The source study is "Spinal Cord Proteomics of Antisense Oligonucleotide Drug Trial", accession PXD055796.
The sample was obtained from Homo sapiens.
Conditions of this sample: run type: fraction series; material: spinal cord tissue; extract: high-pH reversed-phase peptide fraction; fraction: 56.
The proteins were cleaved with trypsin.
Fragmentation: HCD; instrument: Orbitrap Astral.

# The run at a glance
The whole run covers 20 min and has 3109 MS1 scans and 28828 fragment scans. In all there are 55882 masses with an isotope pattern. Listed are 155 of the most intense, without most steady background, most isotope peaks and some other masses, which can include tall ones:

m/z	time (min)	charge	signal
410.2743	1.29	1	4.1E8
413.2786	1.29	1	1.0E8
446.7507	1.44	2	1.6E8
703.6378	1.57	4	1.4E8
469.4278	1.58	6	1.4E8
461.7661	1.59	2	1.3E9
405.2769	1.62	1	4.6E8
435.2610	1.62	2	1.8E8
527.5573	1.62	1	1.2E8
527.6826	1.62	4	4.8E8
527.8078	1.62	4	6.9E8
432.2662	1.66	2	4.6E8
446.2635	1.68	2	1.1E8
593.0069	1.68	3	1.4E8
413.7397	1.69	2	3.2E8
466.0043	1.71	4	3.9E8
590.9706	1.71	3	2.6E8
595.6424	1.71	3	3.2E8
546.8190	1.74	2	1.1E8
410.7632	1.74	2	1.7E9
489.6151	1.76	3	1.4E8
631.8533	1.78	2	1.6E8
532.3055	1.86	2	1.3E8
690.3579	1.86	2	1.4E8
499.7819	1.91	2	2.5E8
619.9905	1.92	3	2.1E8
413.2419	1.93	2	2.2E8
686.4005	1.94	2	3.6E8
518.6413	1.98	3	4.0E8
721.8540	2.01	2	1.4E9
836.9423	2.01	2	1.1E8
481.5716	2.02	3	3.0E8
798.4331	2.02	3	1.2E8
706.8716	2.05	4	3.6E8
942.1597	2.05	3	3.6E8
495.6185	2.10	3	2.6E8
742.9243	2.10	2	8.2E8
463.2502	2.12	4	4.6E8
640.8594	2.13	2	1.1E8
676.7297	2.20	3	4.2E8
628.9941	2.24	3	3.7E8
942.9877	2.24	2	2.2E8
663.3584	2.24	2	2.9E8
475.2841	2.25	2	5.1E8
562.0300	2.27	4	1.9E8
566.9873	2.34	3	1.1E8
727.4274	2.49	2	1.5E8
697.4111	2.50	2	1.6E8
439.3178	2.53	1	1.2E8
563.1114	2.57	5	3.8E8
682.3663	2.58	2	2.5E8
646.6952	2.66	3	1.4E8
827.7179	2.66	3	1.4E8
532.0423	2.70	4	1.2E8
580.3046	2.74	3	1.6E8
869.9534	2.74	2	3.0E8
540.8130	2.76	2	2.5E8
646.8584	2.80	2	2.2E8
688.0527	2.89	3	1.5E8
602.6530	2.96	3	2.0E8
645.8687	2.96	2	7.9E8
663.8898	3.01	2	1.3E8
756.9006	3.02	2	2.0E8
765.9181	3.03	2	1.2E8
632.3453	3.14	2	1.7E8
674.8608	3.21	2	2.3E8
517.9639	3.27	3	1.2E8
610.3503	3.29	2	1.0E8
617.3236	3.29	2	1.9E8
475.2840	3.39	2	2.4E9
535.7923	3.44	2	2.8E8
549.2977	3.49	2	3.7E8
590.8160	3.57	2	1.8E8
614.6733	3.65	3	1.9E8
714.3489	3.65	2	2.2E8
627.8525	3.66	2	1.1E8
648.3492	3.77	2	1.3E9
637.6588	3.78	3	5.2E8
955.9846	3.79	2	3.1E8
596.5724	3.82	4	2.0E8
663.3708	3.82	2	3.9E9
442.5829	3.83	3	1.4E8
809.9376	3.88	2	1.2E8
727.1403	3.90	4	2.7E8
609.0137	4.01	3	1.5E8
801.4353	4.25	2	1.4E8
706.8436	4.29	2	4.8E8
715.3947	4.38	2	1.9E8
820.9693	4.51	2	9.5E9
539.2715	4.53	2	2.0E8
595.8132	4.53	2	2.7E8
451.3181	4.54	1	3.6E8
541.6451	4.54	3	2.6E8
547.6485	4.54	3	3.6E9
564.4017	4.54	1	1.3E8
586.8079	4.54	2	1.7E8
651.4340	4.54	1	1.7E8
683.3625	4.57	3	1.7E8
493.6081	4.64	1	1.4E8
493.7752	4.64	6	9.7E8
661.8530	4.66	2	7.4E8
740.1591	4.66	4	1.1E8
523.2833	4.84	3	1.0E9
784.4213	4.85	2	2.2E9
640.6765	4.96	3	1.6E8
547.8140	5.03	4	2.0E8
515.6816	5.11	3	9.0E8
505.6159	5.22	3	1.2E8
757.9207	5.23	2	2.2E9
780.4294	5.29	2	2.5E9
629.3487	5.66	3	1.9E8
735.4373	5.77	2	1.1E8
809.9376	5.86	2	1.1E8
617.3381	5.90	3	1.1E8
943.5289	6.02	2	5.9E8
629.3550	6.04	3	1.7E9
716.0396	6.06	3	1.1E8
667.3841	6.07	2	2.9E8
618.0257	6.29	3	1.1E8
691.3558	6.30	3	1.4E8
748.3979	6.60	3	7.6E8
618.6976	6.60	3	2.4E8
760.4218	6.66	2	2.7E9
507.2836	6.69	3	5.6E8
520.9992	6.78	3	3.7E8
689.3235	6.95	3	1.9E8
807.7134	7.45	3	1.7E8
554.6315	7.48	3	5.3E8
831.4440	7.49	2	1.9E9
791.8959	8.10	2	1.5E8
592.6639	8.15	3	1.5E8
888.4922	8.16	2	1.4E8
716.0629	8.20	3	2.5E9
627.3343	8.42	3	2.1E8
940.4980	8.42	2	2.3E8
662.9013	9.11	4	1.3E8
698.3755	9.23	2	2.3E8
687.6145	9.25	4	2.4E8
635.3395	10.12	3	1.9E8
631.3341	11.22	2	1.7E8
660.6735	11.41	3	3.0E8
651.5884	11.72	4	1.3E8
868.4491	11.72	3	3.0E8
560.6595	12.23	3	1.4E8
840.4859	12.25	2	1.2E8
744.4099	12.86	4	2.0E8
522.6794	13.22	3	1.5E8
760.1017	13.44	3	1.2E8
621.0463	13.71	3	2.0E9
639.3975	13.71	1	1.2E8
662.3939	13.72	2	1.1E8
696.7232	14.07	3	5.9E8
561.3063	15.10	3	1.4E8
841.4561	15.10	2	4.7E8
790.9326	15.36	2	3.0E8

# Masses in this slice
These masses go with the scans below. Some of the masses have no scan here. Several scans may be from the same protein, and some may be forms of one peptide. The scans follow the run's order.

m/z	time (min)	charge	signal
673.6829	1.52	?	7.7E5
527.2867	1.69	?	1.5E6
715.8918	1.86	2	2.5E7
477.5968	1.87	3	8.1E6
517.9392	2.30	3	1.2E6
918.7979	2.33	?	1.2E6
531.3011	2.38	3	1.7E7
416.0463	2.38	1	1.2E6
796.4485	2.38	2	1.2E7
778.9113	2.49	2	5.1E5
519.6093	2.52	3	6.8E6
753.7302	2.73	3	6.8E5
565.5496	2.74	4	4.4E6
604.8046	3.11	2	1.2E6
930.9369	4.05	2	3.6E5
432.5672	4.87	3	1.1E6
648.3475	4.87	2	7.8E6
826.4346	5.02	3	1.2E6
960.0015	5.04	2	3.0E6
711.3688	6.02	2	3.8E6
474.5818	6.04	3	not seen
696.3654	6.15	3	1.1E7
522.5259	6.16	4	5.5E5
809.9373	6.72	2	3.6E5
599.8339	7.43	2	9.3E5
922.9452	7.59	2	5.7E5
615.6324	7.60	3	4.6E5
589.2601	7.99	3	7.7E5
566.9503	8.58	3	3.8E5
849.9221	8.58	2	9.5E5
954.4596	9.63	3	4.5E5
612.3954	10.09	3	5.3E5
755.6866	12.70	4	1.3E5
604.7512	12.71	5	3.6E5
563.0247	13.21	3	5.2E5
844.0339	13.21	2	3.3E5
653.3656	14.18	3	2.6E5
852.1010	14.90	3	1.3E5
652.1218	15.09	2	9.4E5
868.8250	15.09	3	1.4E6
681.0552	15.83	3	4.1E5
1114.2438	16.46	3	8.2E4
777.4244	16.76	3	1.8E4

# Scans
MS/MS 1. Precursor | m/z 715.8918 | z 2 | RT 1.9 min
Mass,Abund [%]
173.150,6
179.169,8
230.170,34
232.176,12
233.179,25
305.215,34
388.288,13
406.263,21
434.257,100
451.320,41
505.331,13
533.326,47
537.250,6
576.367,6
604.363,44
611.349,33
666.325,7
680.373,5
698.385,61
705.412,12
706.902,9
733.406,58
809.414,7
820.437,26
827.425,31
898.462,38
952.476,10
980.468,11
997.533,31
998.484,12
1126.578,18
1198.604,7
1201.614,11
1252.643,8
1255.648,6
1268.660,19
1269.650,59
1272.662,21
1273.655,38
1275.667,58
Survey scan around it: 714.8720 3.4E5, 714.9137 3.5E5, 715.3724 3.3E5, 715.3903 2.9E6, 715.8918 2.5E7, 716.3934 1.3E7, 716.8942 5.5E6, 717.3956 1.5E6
Match: [+304.2071]-EVAESC[+57.0215]K[+304.2071]
Match confidence: confident
Protein: Isocitrate dehydrogenase [NAD] subunit alpha, mitochondrial (IDH3A, P50213)
Ions assigned:
mz,ion
305.215,tag ion
406.263,a1
434.257,b1
451.320,y1
505.331,a2
533.326,b2
576.367,a3
604.363,b3
611.349,y2
680.373,y3-H2O
698.385,y3
705.412,a4
733.406,b4
809.414,y4-H2O
820.437,b5
827.425,y4
898.462,y5
952.476,a6
980.468,b6
997.533,y6

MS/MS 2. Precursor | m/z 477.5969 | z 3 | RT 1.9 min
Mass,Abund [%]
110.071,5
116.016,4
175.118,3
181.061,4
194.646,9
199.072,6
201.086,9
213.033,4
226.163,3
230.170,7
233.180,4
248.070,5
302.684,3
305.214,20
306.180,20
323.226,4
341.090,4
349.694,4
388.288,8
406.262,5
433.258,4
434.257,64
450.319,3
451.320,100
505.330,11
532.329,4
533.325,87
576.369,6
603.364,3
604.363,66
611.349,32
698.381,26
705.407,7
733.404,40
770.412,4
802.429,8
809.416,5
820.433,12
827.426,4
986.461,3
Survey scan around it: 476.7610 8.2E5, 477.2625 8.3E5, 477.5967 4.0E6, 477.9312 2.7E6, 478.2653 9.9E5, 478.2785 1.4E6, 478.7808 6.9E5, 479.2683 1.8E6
Same neutral mass as scan 1, in a different charge state and at about the same time. The peaks in common include that scan's b2, b3, b4, b5, y1, y2, y3 and y4.
Match: [+304.2071]-EVAESC[+57.0215]K[+304.2071]
Match confidence: fairly confident
Protein: Isocitrate dehydrogenase [NAD] subunit alpha, mitochondrial (IDH3A, P50213)
Ions assigned:
mz,ion
201.086,internal-AE
226.163,y1++
248.070,internal-SC[+57.0215]
305.214,tag ion
306.180,y2++
349.694,y3++
406.262,a1
434.257,b1
451.320,y1
505.330,a2
533.325,b2
576.369,a3
604.363,b3
611.349,y2
698.381,y3
705.407,a4
733.404,b4
802.429,b5-H2O
809.416,y4-H2O
820.433,b5
827.426,y4

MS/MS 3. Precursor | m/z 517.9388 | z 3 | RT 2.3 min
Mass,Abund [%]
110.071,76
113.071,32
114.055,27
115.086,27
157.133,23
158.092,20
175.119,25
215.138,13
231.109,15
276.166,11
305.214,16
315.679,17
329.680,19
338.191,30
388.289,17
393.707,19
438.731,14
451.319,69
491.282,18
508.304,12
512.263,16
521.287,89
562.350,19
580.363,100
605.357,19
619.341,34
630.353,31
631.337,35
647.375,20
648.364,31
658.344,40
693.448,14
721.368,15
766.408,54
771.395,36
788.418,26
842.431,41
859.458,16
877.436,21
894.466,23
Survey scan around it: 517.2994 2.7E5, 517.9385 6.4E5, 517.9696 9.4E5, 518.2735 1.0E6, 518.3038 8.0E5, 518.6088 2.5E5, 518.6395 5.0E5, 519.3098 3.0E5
Match: [+304.2071]-TDHQFTELTR
Match confidence: confident
Protein: Citrate synthase, mitochondrial (CS, O75390)
Ions assigned:
mz,ion
110.071,immonium H
158.092,y1-NH3
175.119,y1
215.138,internal-LT
276.166,y2
305.214,tag ion
329.680,b3++
393.707,b4++
438.731,y7-H2O++
512.263,prec-NH3+++
521.287,b2
619.341,y5
630.353,a3
658.344,b3
766.408,y6
877.436,y7-NH3
894.466,y7

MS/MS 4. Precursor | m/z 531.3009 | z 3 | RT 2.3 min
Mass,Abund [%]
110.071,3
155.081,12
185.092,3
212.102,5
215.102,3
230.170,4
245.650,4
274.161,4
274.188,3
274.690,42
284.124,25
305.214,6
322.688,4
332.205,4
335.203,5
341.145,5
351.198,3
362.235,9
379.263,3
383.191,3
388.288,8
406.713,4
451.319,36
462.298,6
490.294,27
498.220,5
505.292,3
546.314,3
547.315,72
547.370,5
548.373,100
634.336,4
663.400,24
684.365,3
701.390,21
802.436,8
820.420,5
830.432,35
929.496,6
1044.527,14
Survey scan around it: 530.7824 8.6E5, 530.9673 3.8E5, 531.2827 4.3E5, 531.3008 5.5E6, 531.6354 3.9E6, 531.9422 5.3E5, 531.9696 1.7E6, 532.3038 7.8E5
Match: [+304.2071]-GQGPGEVDPK[+304.2071]
Match confidence: confident
Protein: NADH dehydrogenase [ubiquinone] 1 beta subcomplex subunit 7 (NDUFB7, P17568)
Ions assigned:
mz,ion
155.081,internal-GP
212.102,internal-GPG
215.102,internal-VD
274.690,y2++
284.124,internal-PGE
305.214,tag ion
332.205,y3++
341.145,internal-GPGE
362.235,b1
383.191,internal-PGEV
451.319,y1
462.298,a2
490.294,b2
498.220,internal-PGEVD
547.315,b3
548.373,y2
663.400,y3
684.365,b5-NH3
701.390,b5
802.436,a6
830.432,b6
929.496,b7
1044.527,b8

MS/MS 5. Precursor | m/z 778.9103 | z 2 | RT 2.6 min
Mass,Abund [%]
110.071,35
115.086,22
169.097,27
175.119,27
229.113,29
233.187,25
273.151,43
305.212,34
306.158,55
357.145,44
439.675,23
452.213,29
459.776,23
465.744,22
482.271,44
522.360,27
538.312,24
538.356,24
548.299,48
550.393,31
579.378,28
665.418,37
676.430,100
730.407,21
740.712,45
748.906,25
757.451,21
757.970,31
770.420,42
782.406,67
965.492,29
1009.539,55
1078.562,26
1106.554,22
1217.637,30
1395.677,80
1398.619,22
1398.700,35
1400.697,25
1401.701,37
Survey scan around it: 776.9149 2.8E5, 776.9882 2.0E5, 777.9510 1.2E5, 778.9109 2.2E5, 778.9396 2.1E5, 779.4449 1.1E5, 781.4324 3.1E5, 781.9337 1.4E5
Match: [+304.2071]-VEGANPHLEMR
Match confidence: fairly confident
Protein: Cadherin-20 (CDH20, Q9HBT6)
Ions assigned:
mz,ion
110.071,immonium H
175.119,y1
305.212,tag ion
306.158,y2
782.406,y6
1009.539,b7

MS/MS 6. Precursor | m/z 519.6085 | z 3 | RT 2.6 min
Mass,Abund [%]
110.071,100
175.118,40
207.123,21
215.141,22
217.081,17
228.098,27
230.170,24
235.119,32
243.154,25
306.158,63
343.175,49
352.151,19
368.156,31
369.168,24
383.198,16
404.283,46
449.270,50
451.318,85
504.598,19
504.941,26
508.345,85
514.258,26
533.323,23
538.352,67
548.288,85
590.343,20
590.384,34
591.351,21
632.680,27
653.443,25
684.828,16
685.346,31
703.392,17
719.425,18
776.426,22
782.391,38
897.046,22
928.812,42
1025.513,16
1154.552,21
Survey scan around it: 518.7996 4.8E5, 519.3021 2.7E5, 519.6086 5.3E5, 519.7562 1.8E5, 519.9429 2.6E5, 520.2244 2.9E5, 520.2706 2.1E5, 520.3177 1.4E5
Same neutral mass as scan 5, in a different charge state and at about the same time. The peaks in common include scan 5's y1, y2 and y6.
Match: [+304.2071]-VEGANPHLEMR
Match confidence: confident
Protein: Cadherin-20 (CDH20, Q9HBT6)
Ions assigned:
mz,ion
110.071,immonium H
175.118,y1
306.158,y2
343.175,y5++
404.283,b1
533.323,b2
548.288,y4
590.343,b3
685.346,y5
782.391,y6

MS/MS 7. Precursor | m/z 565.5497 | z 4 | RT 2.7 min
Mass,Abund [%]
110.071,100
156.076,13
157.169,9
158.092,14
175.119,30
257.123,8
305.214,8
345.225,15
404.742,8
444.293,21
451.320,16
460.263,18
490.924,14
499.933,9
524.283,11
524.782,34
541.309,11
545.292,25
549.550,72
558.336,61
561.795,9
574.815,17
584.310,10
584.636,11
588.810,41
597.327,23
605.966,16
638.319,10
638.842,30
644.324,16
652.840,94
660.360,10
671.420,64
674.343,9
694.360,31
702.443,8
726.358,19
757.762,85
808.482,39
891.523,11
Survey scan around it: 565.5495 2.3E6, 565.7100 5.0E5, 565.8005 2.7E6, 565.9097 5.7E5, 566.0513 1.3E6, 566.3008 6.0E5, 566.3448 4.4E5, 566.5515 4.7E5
Match: [+304.2071]-RSELEEQQM[+15.9949]HLNVGLR
Match confidence: confident
Protein: Cytoplasmic dynein 1 heavy chain 1 (DYNC1H1, Q14204)
Ions assigned:
mz,ion
110.071,immonium H
158.092,y1-NH3
175.119,y1
257.123,internal-QQ
305.214,tag ion
345.225,y3
404.742,y7++
444.293,y4
460.263,b5++
524.782,b6++
541.309,y5-NH3
549.550,prec-CH4SO++++
558.336,y5
588.810,b7++
605.966,b12+++
644.324,b8-NH3++
652.840,b8++
660.360,b3-NH3
671.420,y6
726.358,b9++
808.482,y7

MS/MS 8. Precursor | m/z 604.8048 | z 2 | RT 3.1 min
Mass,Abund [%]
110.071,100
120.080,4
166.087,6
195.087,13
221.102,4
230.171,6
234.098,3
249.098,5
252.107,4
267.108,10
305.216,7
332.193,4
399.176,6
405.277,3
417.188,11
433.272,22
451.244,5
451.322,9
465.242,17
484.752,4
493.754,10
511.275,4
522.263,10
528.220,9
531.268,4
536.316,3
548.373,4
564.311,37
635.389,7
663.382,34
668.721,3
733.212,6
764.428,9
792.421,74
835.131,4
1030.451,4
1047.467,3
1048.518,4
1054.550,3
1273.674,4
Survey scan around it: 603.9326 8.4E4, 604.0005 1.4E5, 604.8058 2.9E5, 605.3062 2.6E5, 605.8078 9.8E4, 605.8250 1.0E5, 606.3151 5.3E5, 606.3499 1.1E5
Match: [+304.2071]-QMVEHGGF
Match confidence: confident
Protein: Cytoplasmic dynein 1 heavy chain 1 (DYNC1H1, Q14204)
Ions assigned:
mz,ion
110.071,immonium H
120.080,immonium F
166.087,y1
195.087,internal-HG
249.098,internal-EH-H2O
252.107,internal-HGG
267.108,internal-EH
399.176,y4-H2O
405.277,a1
417.188,y4
433.272,b1
465.242,b5++
484.752,b6-H2O++
493.754,b6++
522.263,b7++
528.220,y5-H2O
536.316,a2
564.311,b2
635.389,a3
663.382,b3
764.428,a4
792.421,b4

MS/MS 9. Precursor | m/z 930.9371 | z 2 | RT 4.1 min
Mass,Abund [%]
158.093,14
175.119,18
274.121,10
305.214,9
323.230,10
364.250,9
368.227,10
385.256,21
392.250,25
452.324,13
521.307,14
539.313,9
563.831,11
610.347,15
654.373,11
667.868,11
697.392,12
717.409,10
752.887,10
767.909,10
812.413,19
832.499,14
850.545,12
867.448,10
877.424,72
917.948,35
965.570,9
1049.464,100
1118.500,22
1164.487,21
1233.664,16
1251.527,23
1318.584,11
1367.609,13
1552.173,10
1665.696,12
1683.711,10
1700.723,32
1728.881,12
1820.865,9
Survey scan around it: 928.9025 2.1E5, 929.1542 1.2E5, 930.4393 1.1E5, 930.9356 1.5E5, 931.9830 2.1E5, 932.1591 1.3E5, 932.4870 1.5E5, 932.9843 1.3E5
Match: [+304.2071]-SFASDGDSGTC[+57.0215]SPLR
Match confidence: confident
Protein: Alpha-adducin (ADD1, P35611)
Ions assigned:
mz,ion
158.093,y1-NH3
175.119,y1
305.214,tag ion
364.250,a1
368.227,y3-NH3
385.256,y3
392.250,b1
521.307,b2-H2O
539.313,b2
610.347,b3
697.392,b4
812.413,b5
877.424,y8
1049.464,y10
1164.487,y11
1251.527,y12

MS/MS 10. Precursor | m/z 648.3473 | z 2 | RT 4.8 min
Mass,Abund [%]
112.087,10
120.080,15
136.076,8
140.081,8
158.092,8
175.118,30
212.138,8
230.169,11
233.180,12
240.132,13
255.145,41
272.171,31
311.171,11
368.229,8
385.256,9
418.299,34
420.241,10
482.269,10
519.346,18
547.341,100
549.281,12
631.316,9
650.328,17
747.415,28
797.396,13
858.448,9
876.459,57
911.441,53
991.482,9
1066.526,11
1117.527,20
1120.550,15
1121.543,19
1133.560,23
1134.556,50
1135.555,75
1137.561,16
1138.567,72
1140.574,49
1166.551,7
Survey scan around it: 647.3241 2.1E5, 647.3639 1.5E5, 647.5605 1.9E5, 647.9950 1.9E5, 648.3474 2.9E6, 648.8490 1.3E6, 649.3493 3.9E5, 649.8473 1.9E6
Match: [+304.2071]-DETFNLPR
Match confidence: confident
Protein: Guanylate-binding protein 1 (GBP1, P32455)
Ions assigned:
mz,ion
112.087,immonium R-NH3
120.080,immonium F
158.092,y1-NH3
175.118,y1
255.145,y2-NH3
272.171,y2
368.229,y3-NH3
385.256,y3
420.241,b1
482.269,y4-NH3
549.281,b2
650.328,b3
747.415,y6
797.396,b4
858.448,y7-H2O
876.459,y7
911.441,b5

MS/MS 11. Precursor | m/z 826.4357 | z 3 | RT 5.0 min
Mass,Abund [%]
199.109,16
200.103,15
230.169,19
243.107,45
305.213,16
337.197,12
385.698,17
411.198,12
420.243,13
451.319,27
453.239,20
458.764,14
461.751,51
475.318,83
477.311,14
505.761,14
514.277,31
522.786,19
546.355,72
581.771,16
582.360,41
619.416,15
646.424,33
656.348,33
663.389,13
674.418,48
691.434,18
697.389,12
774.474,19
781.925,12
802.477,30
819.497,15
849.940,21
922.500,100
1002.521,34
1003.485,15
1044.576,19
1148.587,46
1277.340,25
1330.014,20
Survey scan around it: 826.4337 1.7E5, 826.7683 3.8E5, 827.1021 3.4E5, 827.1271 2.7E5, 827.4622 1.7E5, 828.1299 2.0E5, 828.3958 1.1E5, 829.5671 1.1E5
Match: [+304.2071]-AVAQQNQGEVPEPQDMK[+304.2071]
Match confidence: confident
Protein: Cytoplasmic dynein 1 heavy chain 1 (DYNC1H1, Q14204)
Ions assigned:
mz,ion
200.103,internal-AQ
243.107,internal-QN
305.213,tag ion
451.319,y1
453.239,y5-NH3++
461.751,y5++
475.318,b2
546.355,b3
582.360,y2
646.424,a4
674.418,b4
697.389,y3
774.474,a5
802.477,b5
922.500,y5
1044.576,b7
1148.587,y7

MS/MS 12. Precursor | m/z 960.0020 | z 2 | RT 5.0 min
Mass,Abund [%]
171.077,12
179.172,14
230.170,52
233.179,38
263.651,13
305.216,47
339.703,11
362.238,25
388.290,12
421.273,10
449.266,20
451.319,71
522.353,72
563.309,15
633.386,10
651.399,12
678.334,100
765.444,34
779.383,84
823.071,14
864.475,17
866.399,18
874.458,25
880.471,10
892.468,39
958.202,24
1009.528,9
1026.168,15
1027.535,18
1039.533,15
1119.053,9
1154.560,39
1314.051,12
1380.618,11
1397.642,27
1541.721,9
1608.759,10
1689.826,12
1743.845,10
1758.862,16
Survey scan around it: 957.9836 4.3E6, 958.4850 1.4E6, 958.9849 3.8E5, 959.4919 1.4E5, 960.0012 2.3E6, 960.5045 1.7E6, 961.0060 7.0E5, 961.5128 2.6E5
Match: [+304.2071]-GSNDTIFDNEAK[+304.2071]
Match confidence: confident
Protein: Cytoplasmic phosphatidylinositol transfer protein 1 (PITPNC1, Q9UKF7)
Ions assigned:
mz,ion
305.216,tag ion
362.238,b1
421.273,a2
449.266,b2
451.319,y1
522.353,y2
563.309,b3
633.386,y3-H2O
651.399,y3
678.334,b4
765.444,y4
779.383,b5
864.475,a6
874.458,b6-H2O
880.471,y5
892.468,b6
1009.528,y6-H2O
1027.535,y6
1039.533,b7
1154.560,b8
1380.618,b10-NH3
1397.642,b10

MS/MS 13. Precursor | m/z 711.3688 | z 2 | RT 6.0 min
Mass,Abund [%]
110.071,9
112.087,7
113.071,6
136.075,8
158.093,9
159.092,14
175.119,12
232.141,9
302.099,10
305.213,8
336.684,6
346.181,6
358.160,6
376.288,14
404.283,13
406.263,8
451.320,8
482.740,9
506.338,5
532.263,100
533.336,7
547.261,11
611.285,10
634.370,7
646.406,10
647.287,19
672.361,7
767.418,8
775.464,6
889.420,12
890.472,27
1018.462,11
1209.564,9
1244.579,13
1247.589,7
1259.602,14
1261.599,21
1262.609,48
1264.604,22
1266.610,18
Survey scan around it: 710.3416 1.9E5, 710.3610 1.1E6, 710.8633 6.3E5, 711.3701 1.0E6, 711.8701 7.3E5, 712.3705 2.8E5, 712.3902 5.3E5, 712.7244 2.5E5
Match: [+304.2071]-VELEDWNGR
Match confidence: confident
Protein: Fibrinogen gamma chain (FGG, P02679)
Ions assigned:
mz,ion
112.087,immonium R-NH3
158.093,y1-NH3
159.092,immonium W
175.119,y1
232.141,y2
305.213,tag ion
346.181,y3
358.160,internal-LED
376.288,a1
404.283,b1
532.263,y4
646.406,b3
647.287,y5
775.464,b4
889.420,y7
890.472,b5
1018.462,y8

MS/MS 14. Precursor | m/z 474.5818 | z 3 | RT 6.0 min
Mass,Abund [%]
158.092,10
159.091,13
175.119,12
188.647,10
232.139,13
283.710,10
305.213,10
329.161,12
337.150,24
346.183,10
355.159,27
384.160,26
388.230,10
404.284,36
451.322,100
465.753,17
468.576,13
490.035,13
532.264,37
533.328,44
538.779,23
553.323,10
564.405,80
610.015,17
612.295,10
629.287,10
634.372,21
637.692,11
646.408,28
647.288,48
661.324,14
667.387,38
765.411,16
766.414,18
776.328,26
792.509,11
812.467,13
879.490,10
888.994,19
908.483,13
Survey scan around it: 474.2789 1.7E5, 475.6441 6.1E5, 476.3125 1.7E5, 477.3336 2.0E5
The same neutral mass as scan 13, in a different charge state and at about the same time. The peaks in common include that scan's b1, b3, y1, y2, y3, y4 and y5.
Match: [+304.2071]-VELEDWNGR
Match confidence: confident
Protein: Fibrinogen gamma chain (FGG, P02679)
Ions assigned:
mz,ion
158.092,y1-NH3
159.091,immonium W
175.119,y1
232.139,y2
305.213,tag ion
329.161,y3-NH3
346.183,y3
404.284,b1
468.576,prec-H2O+++
532.264,y4
533.328,b2
629.287,y5-H2O
646.408,b3
647.288,y5
776.328,y6

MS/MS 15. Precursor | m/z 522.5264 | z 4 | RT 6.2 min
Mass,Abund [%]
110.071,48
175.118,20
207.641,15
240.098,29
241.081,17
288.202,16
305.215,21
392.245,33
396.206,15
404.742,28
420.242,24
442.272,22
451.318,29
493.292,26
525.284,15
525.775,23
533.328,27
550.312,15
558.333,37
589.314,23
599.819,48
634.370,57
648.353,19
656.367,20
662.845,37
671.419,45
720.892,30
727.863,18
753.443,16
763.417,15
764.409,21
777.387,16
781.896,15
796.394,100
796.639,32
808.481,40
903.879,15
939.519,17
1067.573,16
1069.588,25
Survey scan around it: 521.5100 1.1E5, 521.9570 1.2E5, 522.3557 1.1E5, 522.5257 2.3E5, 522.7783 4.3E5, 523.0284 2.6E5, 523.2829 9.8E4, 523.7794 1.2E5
Against scan 7, the neutral mass is about 172.09 Da lighter. Shared peaks include that scan's y1, y5, y6, y7 and y7++.
Match: [+304.2071]-SELEEQQMHLNVGLR
Match confidence: confident
Protein: Cytoplasmic dynein 1 heavy chain 1 (DYNC1H1, Q14204)
Ions assigned:
mz,ion
110.071,immonium H
175.118,y1
288.202,y2
305.215,tag ion
392.245,b1
404.742,y7++
493.292,a2
525.775,y9-NH3++
558.333,y5
634.370,b3
662.845,y11++
671.419,y6
763.417,b4
808.481,y7
939.519,y8
1067.573,y9

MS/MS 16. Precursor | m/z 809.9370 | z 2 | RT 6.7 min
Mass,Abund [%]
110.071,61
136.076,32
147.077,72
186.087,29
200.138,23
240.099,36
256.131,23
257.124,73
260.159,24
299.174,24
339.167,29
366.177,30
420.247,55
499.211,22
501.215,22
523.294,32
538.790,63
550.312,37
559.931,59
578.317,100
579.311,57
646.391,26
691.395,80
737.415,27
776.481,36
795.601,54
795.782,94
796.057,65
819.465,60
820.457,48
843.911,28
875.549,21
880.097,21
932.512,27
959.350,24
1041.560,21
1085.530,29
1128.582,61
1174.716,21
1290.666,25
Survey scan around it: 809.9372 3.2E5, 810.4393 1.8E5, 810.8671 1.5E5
Match: [+304.2071]-DSAIQQQVANLQ
Match confidence: confident
Protein: Cytoplasmic dynein 1 heavy chain 1 (DYNC1H1, Q14204)
Ions assigned:
mz,ion
147.077,y1
260.159,y2
299.174,internal-QVA
420.247,b1
550.312,a3
578.317,b3
691.395,b4
819.465,b5
1041.560,y9

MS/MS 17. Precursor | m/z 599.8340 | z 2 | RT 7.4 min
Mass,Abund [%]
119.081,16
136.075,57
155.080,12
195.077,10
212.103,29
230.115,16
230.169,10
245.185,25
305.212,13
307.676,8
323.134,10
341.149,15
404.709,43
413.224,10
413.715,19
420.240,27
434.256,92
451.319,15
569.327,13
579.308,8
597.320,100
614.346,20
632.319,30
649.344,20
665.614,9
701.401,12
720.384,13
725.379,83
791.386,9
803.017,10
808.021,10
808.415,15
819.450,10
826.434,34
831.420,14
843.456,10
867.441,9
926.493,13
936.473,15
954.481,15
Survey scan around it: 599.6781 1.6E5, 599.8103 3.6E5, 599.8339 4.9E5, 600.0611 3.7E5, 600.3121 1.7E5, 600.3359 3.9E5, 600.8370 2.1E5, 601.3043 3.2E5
Match: [+304.2071]-EYQTQLI
Match confidence: fairly confident
Protein: Cytoplasmic dynein 1 heavy chain 1 (DYNC1H1, Q14204)
Ions assigned:
mz,ion
136.075,immonium Y
212.103,internal-QT-H2O
230.115,internal-QT
245.185,y2
305.212,tag ion
434.256,b1
569.327,a2
579.308,b2-H2O
597.320,b2
725.379,b3
808.415,b4-H2O
826.434,b4
926.493,a5
936.473,b5-H2O
954.481,b5

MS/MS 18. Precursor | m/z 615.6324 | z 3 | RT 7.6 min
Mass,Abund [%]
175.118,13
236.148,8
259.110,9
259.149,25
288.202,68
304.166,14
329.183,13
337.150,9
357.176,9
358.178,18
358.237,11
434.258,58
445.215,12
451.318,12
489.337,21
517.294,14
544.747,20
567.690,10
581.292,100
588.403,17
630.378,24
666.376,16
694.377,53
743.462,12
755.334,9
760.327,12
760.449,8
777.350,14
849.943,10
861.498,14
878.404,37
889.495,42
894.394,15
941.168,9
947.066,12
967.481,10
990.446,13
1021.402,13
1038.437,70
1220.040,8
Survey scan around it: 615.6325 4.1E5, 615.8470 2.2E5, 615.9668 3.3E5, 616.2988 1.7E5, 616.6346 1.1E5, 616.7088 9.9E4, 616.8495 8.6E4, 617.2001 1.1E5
Match: [+304.2071]-EM[+15.9949]LIC[+57.0215]TNMEDLR
Match confidence: confident
Protein: Septin-10 (SEPTIN10, Q9P0V9)
Ions assigned:
mz,ion
175.118,y1
288.202,y2
434.258,b1
517.294,b2-CH4SO
581.292,b2
630.378,b3-CH4SO
666.376,a3
694.377,b3
743.462,b4-CH4SO
760.327,y6-NH3
777.350,y6
878.404,y7
967.481,b5
1021.402,y8-NH3
1038.437,y8

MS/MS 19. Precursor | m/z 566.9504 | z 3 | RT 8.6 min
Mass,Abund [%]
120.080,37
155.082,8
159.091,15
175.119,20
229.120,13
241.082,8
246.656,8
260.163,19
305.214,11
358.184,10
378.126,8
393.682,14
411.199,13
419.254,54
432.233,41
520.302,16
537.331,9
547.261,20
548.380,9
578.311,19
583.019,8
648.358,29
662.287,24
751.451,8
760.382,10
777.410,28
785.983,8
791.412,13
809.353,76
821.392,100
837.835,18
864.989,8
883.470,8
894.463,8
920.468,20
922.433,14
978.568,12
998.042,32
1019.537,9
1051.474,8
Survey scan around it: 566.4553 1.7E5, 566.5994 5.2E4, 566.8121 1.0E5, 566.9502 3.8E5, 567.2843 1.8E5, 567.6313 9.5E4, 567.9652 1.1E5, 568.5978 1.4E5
Match: [+304.2071]-NTQEIFDDWAR
Match confidence: confident
Protein: Cytoplasmic dynein 1 heavy chain 1 (DYNC1H1, Q14204)
Ions assigned:
mz,ion
120.080,immonium F
159.091,immonium W
175.119,y1
305.214,tag ion
378.126,internal-FDD
419.254,b1
432.233,y3
520.302,b2
547.261,y4
648.358,b3
662.287,y5
760.382,b4-NH3
777.410,b4
809.353,y6
922.433,y7
1019.537,b6-H2O
1051.474,y8

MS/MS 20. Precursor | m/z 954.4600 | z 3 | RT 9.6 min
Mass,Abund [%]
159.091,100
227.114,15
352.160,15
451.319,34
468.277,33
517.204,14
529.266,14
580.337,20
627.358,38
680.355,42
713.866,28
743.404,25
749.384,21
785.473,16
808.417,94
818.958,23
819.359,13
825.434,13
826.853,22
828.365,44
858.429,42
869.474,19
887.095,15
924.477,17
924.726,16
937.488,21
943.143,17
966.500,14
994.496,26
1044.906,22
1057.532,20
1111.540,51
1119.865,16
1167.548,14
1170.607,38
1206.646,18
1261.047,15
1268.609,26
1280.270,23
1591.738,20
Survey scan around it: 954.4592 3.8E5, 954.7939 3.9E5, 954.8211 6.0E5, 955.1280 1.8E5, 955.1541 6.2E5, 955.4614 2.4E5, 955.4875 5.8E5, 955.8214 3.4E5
Match: [+304.2071]-YPDQWIVPGGGM[+15.9949]EPEEEPGGAAVR
Match confidence: fairly confident
Protein: Diphosphoinositol polyphosphate phosphohydrolase 2 (NUDT4, Q9NZJ9) (or a close relative)
Ions assigned:
mz,ion
159.091,immonium W
468.277,b1
627.358,y7
680.355,b3
808.417,b4
819.359,y17-H2O++
828.365,y17++
966.500,a5
994.496,b5
1111.540,y11
1206.646,b7
1591.738,y17-CH4SO

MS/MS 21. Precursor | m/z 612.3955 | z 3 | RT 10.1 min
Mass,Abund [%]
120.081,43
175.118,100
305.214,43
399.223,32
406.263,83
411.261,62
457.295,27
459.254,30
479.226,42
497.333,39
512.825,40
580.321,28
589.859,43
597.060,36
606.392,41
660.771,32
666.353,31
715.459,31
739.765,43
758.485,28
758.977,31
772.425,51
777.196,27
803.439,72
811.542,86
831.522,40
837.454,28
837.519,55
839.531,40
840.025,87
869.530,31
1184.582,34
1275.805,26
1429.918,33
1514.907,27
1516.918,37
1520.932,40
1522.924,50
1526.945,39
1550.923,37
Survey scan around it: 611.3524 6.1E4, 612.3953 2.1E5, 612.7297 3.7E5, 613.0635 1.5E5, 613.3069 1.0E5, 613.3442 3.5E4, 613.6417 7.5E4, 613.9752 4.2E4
Match: [+304.2071]-TWK[+304.2071]PTLVILR
Match confidence: fairly confident
Protein: Actin-related protein 2/3 complex subunit 1B (ARPC1B, O15143)
Ions assigned:
mz,ion
175.118,y1
305.214,tag ion
406.263,b1
411.261,internal-PTLV
512.825,b3++
606.392,prec-H2O+++
715.459,y9++
811.542,y7
1429.918,y9

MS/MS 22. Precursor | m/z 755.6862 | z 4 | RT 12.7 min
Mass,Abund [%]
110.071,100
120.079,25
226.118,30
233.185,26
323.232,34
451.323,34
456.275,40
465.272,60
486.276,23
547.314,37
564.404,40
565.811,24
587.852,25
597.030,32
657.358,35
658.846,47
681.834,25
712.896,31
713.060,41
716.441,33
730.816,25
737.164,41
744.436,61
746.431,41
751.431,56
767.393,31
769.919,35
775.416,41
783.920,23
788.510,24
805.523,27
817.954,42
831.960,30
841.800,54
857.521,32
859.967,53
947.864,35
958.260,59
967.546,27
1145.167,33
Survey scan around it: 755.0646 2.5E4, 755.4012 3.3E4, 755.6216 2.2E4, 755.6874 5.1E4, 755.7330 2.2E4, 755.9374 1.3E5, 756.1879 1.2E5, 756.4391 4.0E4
Match: [+304.2071]-TLHTTASNWLHLIPQTLSHLK[+304.2071]
Match confidence: fairly confident
Protein: Cytoplasmic dynein 1 heavy chain 1 (DYNC1H1, Q14204)
Ions assigned:
mz,ion
110.071,immonium H
451.323,y1
465.272,b6++
564.404,y2
565.811,b8++
658.846,b9++
751.431,prec-NH3++++
783.920,b11++

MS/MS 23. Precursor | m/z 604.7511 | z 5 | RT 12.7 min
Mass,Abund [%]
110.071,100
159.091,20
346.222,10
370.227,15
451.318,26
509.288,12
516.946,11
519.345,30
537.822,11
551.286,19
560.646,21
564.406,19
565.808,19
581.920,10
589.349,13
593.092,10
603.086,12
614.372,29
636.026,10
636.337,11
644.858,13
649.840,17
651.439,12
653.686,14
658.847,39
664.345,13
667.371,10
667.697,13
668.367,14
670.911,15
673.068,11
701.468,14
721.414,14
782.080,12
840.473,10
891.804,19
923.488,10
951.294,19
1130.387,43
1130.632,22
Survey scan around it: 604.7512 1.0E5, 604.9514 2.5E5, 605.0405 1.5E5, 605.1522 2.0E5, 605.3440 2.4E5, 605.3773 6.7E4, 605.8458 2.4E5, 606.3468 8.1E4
The same neutral mass as scan 22, at another charge and at about the same time. Recurring here: that scan's b8++, b9++, y1 and y2.
Match: [+304.2071]-TLHTTASNWLHLIPQTLSHLK[+304.2071]
Match confidence: fairly confident
Protein: Cytoplasmic dynein 1 heavy chain 1 (DYNC1H1, Q14204)
Ions assigned:
mz,ion
110.071,immonium H
159.091,immonium W
370.227,b4-H2O++
451.318,y1
519.345,b2
560.646,b12+++
564.406,y2
565.808,b8++
614.372,y8++
649.840,b9-H2O++
658.847,b9++
664.345,internal-PQTLSH
670.911,y9++
701.468,y3
721.414,y16+++
840.473,b12++
1130.632,b8

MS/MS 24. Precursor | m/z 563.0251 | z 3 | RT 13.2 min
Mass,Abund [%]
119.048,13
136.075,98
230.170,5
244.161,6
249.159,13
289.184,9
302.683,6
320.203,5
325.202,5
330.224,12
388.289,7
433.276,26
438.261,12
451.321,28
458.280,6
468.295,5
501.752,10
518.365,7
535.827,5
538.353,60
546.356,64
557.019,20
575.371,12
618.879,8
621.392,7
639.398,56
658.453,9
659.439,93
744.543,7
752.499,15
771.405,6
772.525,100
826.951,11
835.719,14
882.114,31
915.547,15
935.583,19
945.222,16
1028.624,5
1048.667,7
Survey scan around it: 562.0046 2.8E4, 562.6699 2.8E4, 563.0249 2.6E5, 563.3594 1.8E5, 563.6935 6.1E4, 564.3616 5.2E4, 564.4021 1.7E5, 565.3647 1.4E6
Match: [+304.2071]-QLLLYLTSK[+304.2071]
Match confidence: confident
Protein: Isoform 3 of E3 ubiquitin-protein ligase TRIP12 (TRIP12, Q14669-3) (or a close relative)
Ions assigned:
mz,ion
136.075,immonium Y
320.203,y3++
433.276,b1
451.321,y1
458.280,y5++
518.365,a2
538.353,y2
546.356,b2
557.019,prec-H2O+++
621.392,y3-H2O
639.398,y3
659.439,b3
752.499,y4
772.525,b4
915.547,y5
935.583,b5
1028.624,y6
1048.667,b6

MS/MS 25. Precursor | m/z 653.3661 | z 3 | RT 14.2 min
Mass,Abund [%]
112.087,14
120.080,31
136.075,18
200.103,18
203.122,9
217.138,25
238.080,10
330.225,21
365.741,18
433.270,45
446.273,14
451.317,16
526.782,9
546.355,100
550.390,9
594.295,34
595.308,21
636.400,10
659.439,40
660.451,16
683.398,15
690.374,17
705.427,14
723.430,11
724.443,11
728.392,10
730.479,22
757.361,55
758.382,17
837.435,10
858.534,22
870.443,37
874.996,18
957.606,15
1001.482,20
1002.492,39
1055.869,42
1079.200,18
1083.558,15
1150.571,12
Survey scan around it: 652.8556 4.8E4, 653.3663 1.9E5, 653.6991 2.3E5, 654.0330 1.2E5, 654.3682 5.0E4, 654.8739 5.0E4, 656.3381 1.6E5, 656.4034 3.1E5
Match: [+304.2071]-QLIAQVMLYSQGFR
Match confidence: confident
Protein: Cytoplasmic dynein 1 heavy chain 1 (DYNC1H1, Q14204)
Ions assigned:
mz,ion
112.087,immonium R-NH3
120.080,immonium F
136.075,immonium Y
200.103,internal-AQ
433.270,b1
546.355,b2
594.295,y5
659.439,b3
730.479,b4
757.361,y6
858.534,b5
870.443,y7
957.606,b6
1001.482,y8

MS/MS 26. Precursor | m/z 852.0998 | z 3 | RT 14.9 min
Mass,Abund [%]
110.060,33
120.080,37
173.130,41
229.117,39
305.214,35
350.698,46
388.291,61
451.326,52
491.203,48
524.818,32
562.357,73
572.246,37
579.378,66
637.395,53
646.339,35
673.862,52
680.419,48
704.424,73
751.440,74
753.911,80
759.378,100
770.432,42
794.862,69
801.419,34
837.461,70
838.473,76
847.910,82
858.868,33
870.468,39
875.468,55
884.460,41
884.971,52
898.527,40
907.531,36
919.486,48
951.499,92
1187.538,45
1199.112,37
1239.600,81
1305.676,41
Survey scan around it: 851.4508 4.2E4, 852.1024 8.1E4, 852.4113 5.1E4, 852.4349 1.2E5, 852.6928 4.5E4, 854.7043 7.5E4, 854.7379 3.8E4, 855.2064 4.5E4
Match: [+304.2071]-FFC[+57.0215]PPPC[+57.0215]VYLMGSGWK[+304.2071]
Match confidence: fairly confident
Protein: Recombining binding protein suppressor of hairless (RBPJ, Q06330)
Ions assigned:
mz,ion
120.080,immonium F
305.214,tag ion
451.326,y1
637.395,y2
759.378,b3
801.419,y11++
838.473,y5
951.499,y6-H2O

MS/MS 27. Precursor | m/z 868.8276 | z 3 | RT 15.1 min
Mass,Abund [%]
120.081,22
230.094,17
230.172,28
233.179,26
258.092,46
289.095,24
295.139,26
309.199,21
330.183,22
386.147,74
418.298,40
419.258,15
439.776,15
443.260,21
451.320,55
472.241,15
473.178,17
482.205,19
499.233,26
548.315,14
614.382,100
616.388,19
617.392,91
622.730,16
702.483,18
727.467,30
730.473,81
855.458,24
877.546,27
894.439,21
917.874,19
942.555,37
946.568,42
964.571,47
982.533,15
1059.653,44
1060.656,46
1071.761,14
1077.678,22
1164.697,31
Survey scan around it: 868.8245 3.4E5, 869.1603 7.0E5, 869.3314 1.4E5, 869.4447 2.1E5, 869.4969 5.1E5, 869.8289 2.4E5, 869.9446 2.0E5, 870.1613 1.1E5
Match: [+304.2071]-IAQLFSISPC[+57.0215]QISQIYK[+304.2071]
Match confidence: confident
Protein: Alpha-globin transcription factor CP2 (TFCP2, Q12800)
Ions assigned:
mz,ion
120.081,immonium F
230.094,internal-PC[+57.0215]-CO
258.092,internal-PC[+57.0215]
289.095,internal-C[+57.0215]Q
386.147,internal-PC[+57.0215]Q
418.298,b1
451.320,y1
473.178,internal-SPC[+57.0215]Q
499.233,internal-PC[+57.0215]QI
614.382,y2
617.392,b3
702.483,a4
727.467,y3
730.473,b4
855.458,y12-H2O++
877.546,b5
942.555,y5
946.568,b6-H2O
964.571,b6
1059.653,b7-H2O
1060.656,b7-H2O iso1
1164.697,b8

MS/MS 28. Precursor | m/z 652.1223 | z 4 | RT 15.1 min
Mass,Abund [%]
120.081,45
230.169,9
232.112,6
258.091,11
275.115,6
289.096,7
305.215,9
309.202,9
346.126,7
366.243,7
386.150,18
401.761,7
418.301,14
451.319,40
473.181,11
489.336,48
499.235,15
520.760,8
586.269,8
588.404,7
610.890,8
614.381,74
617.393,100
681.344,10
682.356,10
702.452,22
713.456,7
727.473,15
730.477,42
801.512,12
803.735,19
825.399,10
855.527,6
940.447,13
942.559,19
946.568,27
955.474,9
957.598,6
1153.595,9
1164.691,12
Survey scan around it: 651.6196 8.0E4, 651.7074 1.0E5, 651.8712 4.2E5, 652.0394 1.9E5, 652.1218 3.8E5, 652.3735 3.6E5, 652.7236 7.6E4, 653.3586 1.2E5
Match: [+304.2071]-IAQLFSISPC[+57.0215]QISQIYK[+304.2071] selected as M+1
Match confidence: confident
Protein: Alpha-globin transcription factor CP2 (TFCP2, Q12800)
Ions assigned:
mz,ion
120.081,immonium F
258.091,internal-PC[+57.0215]
289.096,internal-C[+57.0215]Q
305.215,tag ion
386.150,internal-PC[+57.0215]Q
418.301,b1
451.319,y1
473.181,internal-SPC[+57.0215]Q
489.336,b2
499.235,internal-PC[+57.0215]QI
586.269,internal-PC[+57.0215]QIS
614.381,y2
617.393,b3
713.456,b4-NH3
727.473,y3
730.477,b4
855.527,y4
942.559,y5
946.568,b6-H2O
1164.691,b8

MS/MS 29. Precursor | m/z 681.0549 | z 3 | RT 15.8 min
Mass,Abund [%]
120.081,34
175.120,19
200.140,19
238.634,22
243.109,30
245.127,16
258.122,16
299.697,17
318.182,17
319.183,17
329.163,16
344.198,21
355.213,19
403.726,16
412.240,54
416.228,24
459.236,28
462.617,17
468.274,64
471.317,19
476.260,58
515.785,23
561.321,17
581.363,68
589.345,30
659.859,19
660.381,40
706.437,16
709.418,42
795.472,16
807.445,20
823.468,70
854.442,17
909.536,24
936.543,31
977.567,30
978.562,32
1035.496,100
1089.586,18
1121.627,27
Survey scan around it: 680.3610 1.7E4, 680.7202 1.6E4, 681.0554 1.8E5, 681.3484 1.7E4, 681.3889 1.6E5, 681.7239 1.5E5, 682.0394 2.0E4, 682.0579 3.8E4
Match: [+304.2071]-YIQNLQGLFALPFGR
Match confidence: confident
Protein: Isoform 3 of E3 ubiquitin-protein ligase TRIP12 (TRIP12, Q14669-3) (or a close relative)
Ions assigned:
mz,ion
120.081,immonium F
175.120,y1
238.634,y4++
243.109,internal-QN
245.127,internal-PF
318.182,internal-GLF
459.236,y4-NH3
468.274,b1
476.260,y4
581.363,b2
589.345,y5
660.381,y6
709.418,b3
795.472,a4
807.445,y7
823.468,b4
936.543,b5
977.567,y9
978.562,y9 iso1
1121.627,b7

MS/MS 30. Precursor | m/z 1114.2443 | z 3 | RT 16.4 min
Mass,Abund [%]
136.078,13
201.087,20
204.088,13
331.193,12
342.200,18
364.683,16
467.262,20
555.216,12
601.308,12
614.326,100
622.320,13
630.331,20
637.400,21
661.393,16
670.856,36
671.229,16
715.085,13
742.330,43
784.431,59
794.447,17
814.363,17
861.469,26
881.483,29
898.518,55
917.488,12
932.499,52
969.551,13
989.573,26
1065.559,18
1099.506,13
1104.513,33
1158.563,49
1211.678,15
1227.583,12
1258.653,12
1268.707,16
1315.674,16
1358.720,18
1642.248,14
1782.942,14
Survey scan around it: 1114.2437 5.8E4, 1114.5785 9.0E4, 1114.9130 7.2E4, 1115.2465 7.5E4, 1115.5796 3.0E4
Match: [+304.2071]-EAGVEAAPETVEADAWVTEALLGLPAAAER
Match confidence: tentative
Protein: KN motif and ankyrin repeat domain-containing protein 3 (KANK3, Q6NY19), if the peptide is right
Ions assigned:
mz,ion
614.326,y6
661.393,b4
784.431,y8
861.469,b6
932.499,b7
1358.720,b11
1782.942,y17

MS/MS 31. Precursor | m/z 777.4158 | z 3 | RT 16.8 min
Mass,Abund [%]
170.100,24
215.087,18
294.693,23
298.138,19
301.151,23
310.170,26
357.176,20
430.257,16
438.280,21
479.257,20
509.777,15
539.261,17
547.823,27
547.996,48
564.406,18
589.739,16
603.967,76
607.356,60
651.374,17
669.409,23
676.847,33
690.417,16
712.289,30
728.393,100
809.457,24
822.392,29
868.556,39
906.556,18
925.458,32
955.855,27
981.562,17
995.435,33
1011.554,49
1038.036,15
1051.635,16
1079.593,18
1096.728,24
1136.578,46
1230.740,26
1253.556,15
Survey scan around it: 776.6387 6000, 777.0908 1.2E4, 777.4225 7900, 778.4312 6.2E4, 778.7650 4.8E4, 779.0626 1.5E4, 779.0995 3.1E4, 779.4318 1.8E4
Match: not identified

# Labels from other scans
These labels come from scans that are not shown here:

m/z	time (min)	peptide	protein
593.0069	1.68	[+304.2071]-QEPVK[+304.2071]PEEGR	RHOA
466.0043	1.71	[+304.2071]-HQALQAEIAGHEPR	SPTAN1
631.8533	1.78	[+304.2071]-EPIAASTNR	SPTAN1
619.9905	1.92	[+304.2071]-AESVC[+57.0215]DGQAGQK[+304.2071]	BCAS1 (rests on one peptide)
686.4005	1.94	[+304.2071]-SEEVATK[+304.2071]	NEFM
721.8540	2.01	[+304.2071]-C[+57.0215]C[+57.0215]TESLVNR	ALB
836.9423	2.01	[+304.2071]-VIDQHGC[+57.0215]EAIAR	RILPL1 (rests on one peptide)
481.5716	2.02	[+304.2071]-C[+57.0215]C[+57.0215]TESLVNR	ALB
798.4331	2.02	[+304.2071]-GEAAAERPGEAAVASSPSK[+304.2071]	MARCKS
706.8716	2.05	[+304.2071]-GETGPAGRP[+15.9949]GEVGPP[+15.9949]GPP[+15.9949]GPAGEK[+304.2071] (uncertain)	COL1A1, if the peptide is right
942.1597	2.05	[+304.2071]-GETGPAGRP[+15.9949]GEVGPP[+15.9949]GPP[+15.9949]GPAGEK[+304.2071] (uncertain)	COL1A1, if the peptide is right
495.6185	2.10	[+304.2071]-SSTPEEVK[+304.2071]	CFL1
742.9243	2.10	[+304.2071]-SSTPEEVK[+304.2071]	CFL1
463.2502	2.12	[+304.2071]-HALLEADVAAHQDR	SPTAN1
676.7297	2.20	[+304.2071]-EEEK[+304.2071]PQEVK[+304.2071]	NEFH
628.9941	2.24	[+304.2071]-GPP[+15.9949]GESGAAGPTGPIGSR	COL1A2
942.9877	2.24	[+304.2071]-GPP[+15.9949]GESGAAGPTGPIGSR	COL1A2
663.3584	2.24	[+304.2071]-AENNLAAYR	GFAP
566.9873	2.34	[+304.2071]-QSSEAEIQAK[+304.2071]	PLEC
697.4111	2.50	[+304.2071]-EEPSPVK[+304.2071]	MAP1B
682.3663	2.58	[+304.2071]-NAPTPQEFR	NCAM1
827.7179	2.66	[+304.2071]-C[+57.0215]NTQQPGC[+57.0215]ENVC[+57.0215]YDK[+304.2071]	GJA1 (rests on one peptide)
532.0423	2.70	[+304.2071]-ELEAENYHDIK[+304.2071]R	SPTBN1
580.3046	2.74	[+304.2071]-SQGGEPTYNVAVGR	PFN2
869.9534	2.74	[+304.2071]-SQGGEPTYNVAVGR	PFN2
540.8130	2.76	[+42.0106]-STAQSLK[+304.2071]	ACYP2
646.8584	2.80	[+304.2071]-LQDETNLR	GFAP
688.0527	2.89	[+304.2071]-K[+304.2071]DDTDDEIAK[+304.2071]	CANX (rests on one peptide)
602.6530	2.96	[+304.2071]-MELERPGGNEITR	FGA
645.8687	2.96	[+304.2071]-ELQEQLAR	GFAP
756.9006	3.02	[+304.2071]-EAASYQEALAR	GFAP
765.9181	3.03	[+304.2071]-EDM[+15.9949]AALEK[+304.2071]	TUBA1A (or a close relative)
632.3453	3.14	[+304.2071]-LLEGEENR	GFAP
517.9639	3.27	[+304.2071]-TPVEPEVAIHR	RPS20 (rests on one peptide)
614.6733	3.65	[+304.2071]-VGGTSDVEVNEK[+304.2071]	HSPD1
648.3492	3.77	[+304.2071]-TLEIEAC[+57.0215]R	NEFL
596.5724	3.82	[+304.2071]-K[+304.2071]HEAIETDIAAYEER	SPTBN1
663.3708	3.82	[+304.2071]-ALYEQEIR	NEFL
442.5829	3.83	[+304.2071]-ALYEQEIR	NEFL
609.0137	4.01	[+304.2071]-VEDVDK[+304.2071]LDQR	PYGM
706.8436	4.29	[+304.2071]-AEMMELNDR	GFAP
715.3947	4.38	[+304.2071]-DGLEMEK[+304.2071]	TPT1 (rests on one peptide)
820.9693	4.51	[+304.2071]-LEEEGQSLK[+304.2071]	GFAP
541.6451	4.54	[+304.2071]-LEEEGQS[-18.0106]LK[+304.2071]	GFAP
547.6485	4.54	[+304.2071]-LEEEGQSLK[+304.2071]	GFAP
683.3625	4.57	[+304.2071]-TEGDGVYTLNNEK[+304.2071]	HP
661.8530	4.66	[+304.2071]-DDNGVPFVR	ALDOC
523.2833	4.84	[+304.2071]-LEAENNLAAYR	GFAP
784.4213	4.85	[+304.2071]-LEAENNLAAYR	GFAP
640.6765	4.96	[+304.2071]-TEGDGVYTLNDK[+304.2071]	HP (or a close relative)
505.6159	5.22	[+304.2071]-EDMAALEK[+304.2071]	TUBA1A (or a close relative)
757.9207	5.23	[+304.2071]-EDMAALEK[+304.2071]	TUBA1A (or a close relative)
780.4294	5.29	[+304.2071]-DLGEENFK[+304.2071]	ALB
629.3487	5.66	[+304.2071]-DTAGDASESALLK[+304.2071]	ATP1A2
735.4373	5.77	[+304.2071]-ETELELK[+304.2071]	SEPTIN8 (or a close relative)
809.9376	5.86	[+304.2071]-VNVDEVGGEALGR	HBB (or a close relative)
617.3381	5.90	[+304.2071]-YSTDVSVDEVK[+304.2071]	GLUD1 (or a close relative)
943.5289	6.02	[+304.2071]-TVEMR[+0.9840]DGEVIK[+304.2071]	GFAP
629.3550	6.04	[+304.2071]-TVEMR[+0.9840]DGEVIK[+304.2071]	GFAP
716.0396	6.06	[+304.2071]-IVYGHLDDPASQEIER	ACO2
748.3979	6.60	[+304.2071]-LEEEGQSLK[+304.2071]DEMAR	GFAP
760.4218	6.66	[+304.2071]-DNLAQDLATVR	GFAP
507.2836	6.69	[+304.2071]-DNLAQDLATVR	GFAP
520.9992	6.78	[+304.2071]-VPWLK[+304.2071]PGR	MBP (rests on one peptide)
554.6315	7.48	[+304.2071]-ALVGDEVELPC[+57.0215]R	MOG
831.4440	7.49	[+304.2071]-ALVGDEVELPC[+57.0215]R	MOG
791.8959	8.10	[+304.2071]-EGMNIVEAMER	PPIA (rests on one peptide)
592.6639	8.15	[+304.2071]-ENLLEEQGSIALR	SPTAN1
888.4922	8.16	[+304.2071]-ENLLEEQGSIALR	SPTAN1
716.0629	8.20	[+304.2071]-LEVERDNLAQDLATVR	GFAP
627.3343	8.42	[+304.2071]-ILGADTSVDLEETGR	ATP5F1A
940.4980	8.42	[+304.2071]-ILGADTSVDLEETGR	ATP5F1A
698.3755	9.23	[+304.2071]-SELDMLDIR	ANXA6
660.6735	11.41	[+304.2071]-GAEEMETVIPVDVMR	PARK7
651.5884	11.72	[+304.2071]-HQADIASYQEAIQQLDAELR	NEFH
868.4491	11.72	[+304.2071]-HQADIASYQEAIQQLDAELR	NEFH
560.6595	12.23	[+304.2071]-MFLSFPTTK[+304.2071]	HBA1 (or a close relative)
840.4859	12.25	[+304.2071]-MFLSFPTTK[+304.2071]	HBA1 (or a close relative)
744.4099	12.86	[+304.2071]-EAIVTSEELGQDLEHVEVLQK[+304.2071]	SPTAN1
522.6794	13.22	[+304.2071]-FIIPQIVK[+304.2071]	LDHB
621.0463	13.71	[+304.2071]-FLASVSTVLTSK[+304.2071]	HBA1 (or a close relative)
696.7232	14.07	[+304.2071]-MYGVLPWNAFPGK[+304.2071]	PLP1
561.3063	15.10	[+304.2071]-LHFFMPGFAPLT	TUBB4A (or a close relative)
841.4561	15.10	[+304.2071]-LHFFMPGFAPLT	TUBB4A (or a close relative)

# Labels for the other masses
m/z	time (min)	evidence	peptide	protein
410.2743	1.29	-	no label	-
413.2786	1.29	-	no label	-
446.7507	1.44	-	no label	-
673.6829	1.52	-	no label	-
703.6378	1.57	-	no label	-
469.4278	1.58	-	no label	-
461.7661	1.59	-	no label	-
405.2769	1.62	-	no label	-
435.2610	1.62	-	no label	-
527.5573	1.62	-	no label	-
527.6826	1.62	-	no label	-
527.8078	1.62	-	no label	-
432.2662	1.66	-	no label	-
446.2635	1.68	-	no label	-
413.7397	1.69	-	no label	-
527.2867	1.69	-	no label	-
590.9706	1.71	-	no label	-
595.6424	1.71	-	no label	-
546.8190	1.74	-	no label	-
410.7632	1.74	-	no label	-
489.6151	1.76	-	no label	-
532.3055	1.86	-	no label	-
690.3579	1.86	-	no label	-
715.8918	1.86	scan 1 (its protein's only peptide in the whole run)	[+304.2071]-EVAESC[+57.0215]K[+304.2071]	IDH3A (rests on one peptide)
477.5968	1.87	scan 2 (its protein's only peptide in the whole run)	[+304.2071]-EVAESC[+57.0215]K[+304.2071]	IDH3A (rests on one peptide)
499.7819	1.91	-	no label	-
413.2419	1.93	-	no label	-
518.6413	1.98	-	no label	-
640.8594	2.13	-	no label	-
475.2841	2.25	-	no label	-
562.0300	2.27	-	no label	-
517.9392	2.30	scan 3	[+304.2071]-TDHQFTELTR	CS
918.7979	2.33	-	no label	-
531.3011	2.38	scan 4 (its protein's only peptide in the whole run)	[+304.2071]-GQGPGEVDPK[+304.2071]	NDUFB7 (rests on one peptide)
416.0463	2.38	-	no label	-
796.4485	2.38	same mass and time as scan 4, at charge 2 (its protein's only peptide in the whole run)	[+304.2071]-GQGPGEVDPK[+304.2071]	NDUFB7 (rests on one peptide)
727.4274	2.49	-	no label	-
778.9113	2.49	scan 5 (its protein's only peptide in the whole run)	[+304.2071]-VEGANPHLEMR	CDH20 (rests on one peptide)
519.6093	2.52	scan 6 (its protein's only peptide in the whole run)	[+304.2071]-VEGANPHLEMR	CDH20 (rests on one peptide)
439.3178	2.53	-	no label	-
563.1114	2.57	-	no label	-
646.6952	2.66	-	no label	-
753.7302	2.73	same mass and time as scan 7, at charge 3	[+304.2071]-RSELEEQQM[+15.9949]HLNVGLR	DYNC1H1
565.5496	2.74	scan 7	[+304.2071]-RSELEEQQM[+15.9949]HLNVGLR	DYNC1H1
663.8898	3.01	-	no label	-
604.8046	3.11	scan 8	[+304.2071]-QMVEHGGF	DYNC1H1
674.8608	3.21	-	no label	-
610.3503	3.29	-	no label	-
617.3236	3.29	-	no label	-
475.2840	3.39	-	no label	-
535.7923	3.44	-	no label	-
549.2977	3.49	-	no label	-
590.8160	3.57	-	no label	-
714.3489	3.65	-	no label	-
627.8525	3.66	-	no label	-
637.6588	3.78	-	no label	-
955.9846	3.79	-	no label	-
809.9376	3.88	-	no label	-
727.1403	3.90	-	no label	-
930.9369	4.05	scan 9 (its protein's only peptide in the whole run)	[+304.2071]-SFASDGDSGTC[+57.0215]SPLR	ADD1 (rests on one peptide)
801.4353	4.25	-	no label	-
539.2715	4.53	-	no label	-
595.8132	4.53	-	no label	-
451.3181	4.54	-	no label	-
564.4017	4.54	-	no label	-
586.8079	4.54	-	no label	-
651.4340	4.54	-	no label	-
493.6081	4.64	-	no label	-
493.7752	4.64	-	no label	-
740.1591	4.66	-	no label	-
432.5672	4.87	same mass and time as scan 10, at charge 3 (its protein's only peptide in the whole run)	[+304.2071]-DETFNLPR	GBP1 (rests on one peptide)
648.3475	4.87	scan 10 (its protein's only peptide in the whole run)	[+304.2071]-DETFNLPR	GBP1 (rests on one peptide)
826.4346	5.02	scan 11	[+304.2071]-AVAQQNQGEVPEPQDMK[+304.2071]	DYNC1H1
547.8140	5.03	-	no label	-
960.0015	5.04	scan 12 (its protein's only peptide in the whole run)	[+304.2071]-GSNDTIFDNEAK[+304.2071]	PITPNC1 (rests on one peptide)
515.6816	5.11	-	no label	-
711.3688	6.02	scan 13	[+304.2071]-VELEDWNGR	FGG
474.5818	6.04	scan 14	[+304.2071]-VELEDWNGR	FGG
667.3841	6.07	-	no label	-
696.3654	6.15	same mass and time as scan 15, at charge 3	[+304.2071]-SELEEQQMHLNVGLR	DYNC1H1
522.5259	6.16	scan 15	[+304.2071]-SELEEQQMHLNVGLR	DYNC1H1
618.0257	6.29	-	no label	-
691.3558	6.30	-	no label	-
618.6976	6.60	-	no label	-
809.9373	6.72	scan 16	[+304.2071]-DSAIQQQVANLQ	DYNC1H1
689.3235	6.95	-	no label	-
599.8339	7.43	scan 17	[+304.2071]-EYQTQLI	DYNC1H1
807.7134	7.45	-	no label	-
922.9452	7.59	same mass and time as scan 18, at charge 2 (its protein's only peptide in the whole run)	[+304.2071]-EM[+15.9949]LIC[+57.0215]TNMEDLR	SEPTIN10 (rests on one peptide)
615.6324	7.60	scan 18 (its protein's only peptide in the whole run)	[+304.2071]-EM[+15.9949]LIC[+57.0215]TNMEDLR	SEPTIN10 (rests on one peptide)
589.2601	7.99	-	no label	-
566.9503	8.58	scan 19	[+304.2071]-NTQEIFDDWAR	DYNC1H1
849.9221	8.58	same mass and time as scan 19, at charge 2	[+304.2071]-NTQEIFDDWAR	DYNC1H1
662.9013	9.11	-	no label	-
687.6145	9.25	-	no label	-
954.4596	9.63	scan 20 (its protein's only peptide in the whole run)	[+304.2071]-YPDQWIVPGGGM[+15.9949]EPEEEPGGAAVR	NUDT4 (or a close relative) (rests on one peptide)
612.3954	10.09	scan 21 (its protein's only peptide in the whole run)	[+304.2071]-TWK[+304.2071]PTLVILR	ARPC1B (rests on one peptide)
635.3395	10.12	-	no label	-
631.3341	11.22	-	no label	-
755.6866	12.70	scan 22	[+304.2071]-TLHTTASNWLHLIPQTLSHLK[+304.2071]	DYNC1H1
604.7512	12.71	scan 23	[+304.2071]-TLHTTASNWLHLIPQTLSHLK[+304.2071]	DYNC1H1
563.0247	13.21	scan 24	[+304.2071]-QLLLYLTSK[+304.2071]	TRIP12 (or a close relative)
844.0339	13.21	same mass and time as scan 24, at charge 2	[+304.2071]-QLLLYLTSK[+304.2071]	TRIP12 (or a close relative)
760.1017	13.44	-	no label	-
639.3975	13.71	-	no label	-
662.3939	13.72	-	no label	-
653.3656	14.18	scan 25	[+304.2071]-QLIAQVMLYSQGFR	DYNC1H1
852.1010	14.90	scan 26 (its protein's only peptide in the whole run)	[+304.2071]-FFC[+57.0215]PPPC[+57.0215]VYLMGSGWK[+304.2071]	RBPJ (rests on one peptide)
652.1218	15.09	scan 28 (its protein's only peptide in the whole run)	[+304.2071]-IAQLFSISPC[+57.0215]QISQIYK[+304.2071] selected as M+1	TFCP2 (rests on one peptide)
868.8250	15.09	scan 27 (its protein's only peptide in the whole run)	[+304.2071]-IAQLFSISPC[+57.0215]QISQIYK[+304.2071]	TFCP2 (rests on one peptide)
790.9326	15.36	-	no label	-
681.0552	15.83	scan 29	[+304.2071]-YIQNLQGLFALPFGR	TRIP12 (or a close relative)
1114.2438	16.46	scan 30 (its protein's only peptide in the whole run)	[+304.2071]-EAGVEAAPETVEADAWVTEALLGLPAAAER (uncertain)	KANK3, if the peptide is right (rests on one peptide)
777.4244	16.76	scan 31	no label	-

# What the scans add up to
- Scans 7, 8, 11, 15, 16, 17, 19, 22, 23 and 25: 9 peptides of Cytoplasmic dynein 1 heavy chain 1 (DYNC1H1, Q14204). These scans cover residues 490-506, 603-609, 694-704, 1229-1240, 2047-2060, 2685-2692, 3191-3206 and 4379-4399 of its 4646 residues.
- Scans 24 and 29: 2 peptides of Isoform 3 of E3 ubiquitin-protein ligase TRIP12 (TRIP12, Q14669-3). These scans cover residues 1214-1222 and 1717-1731 of its 2040 residues. Each could also come from a close relative.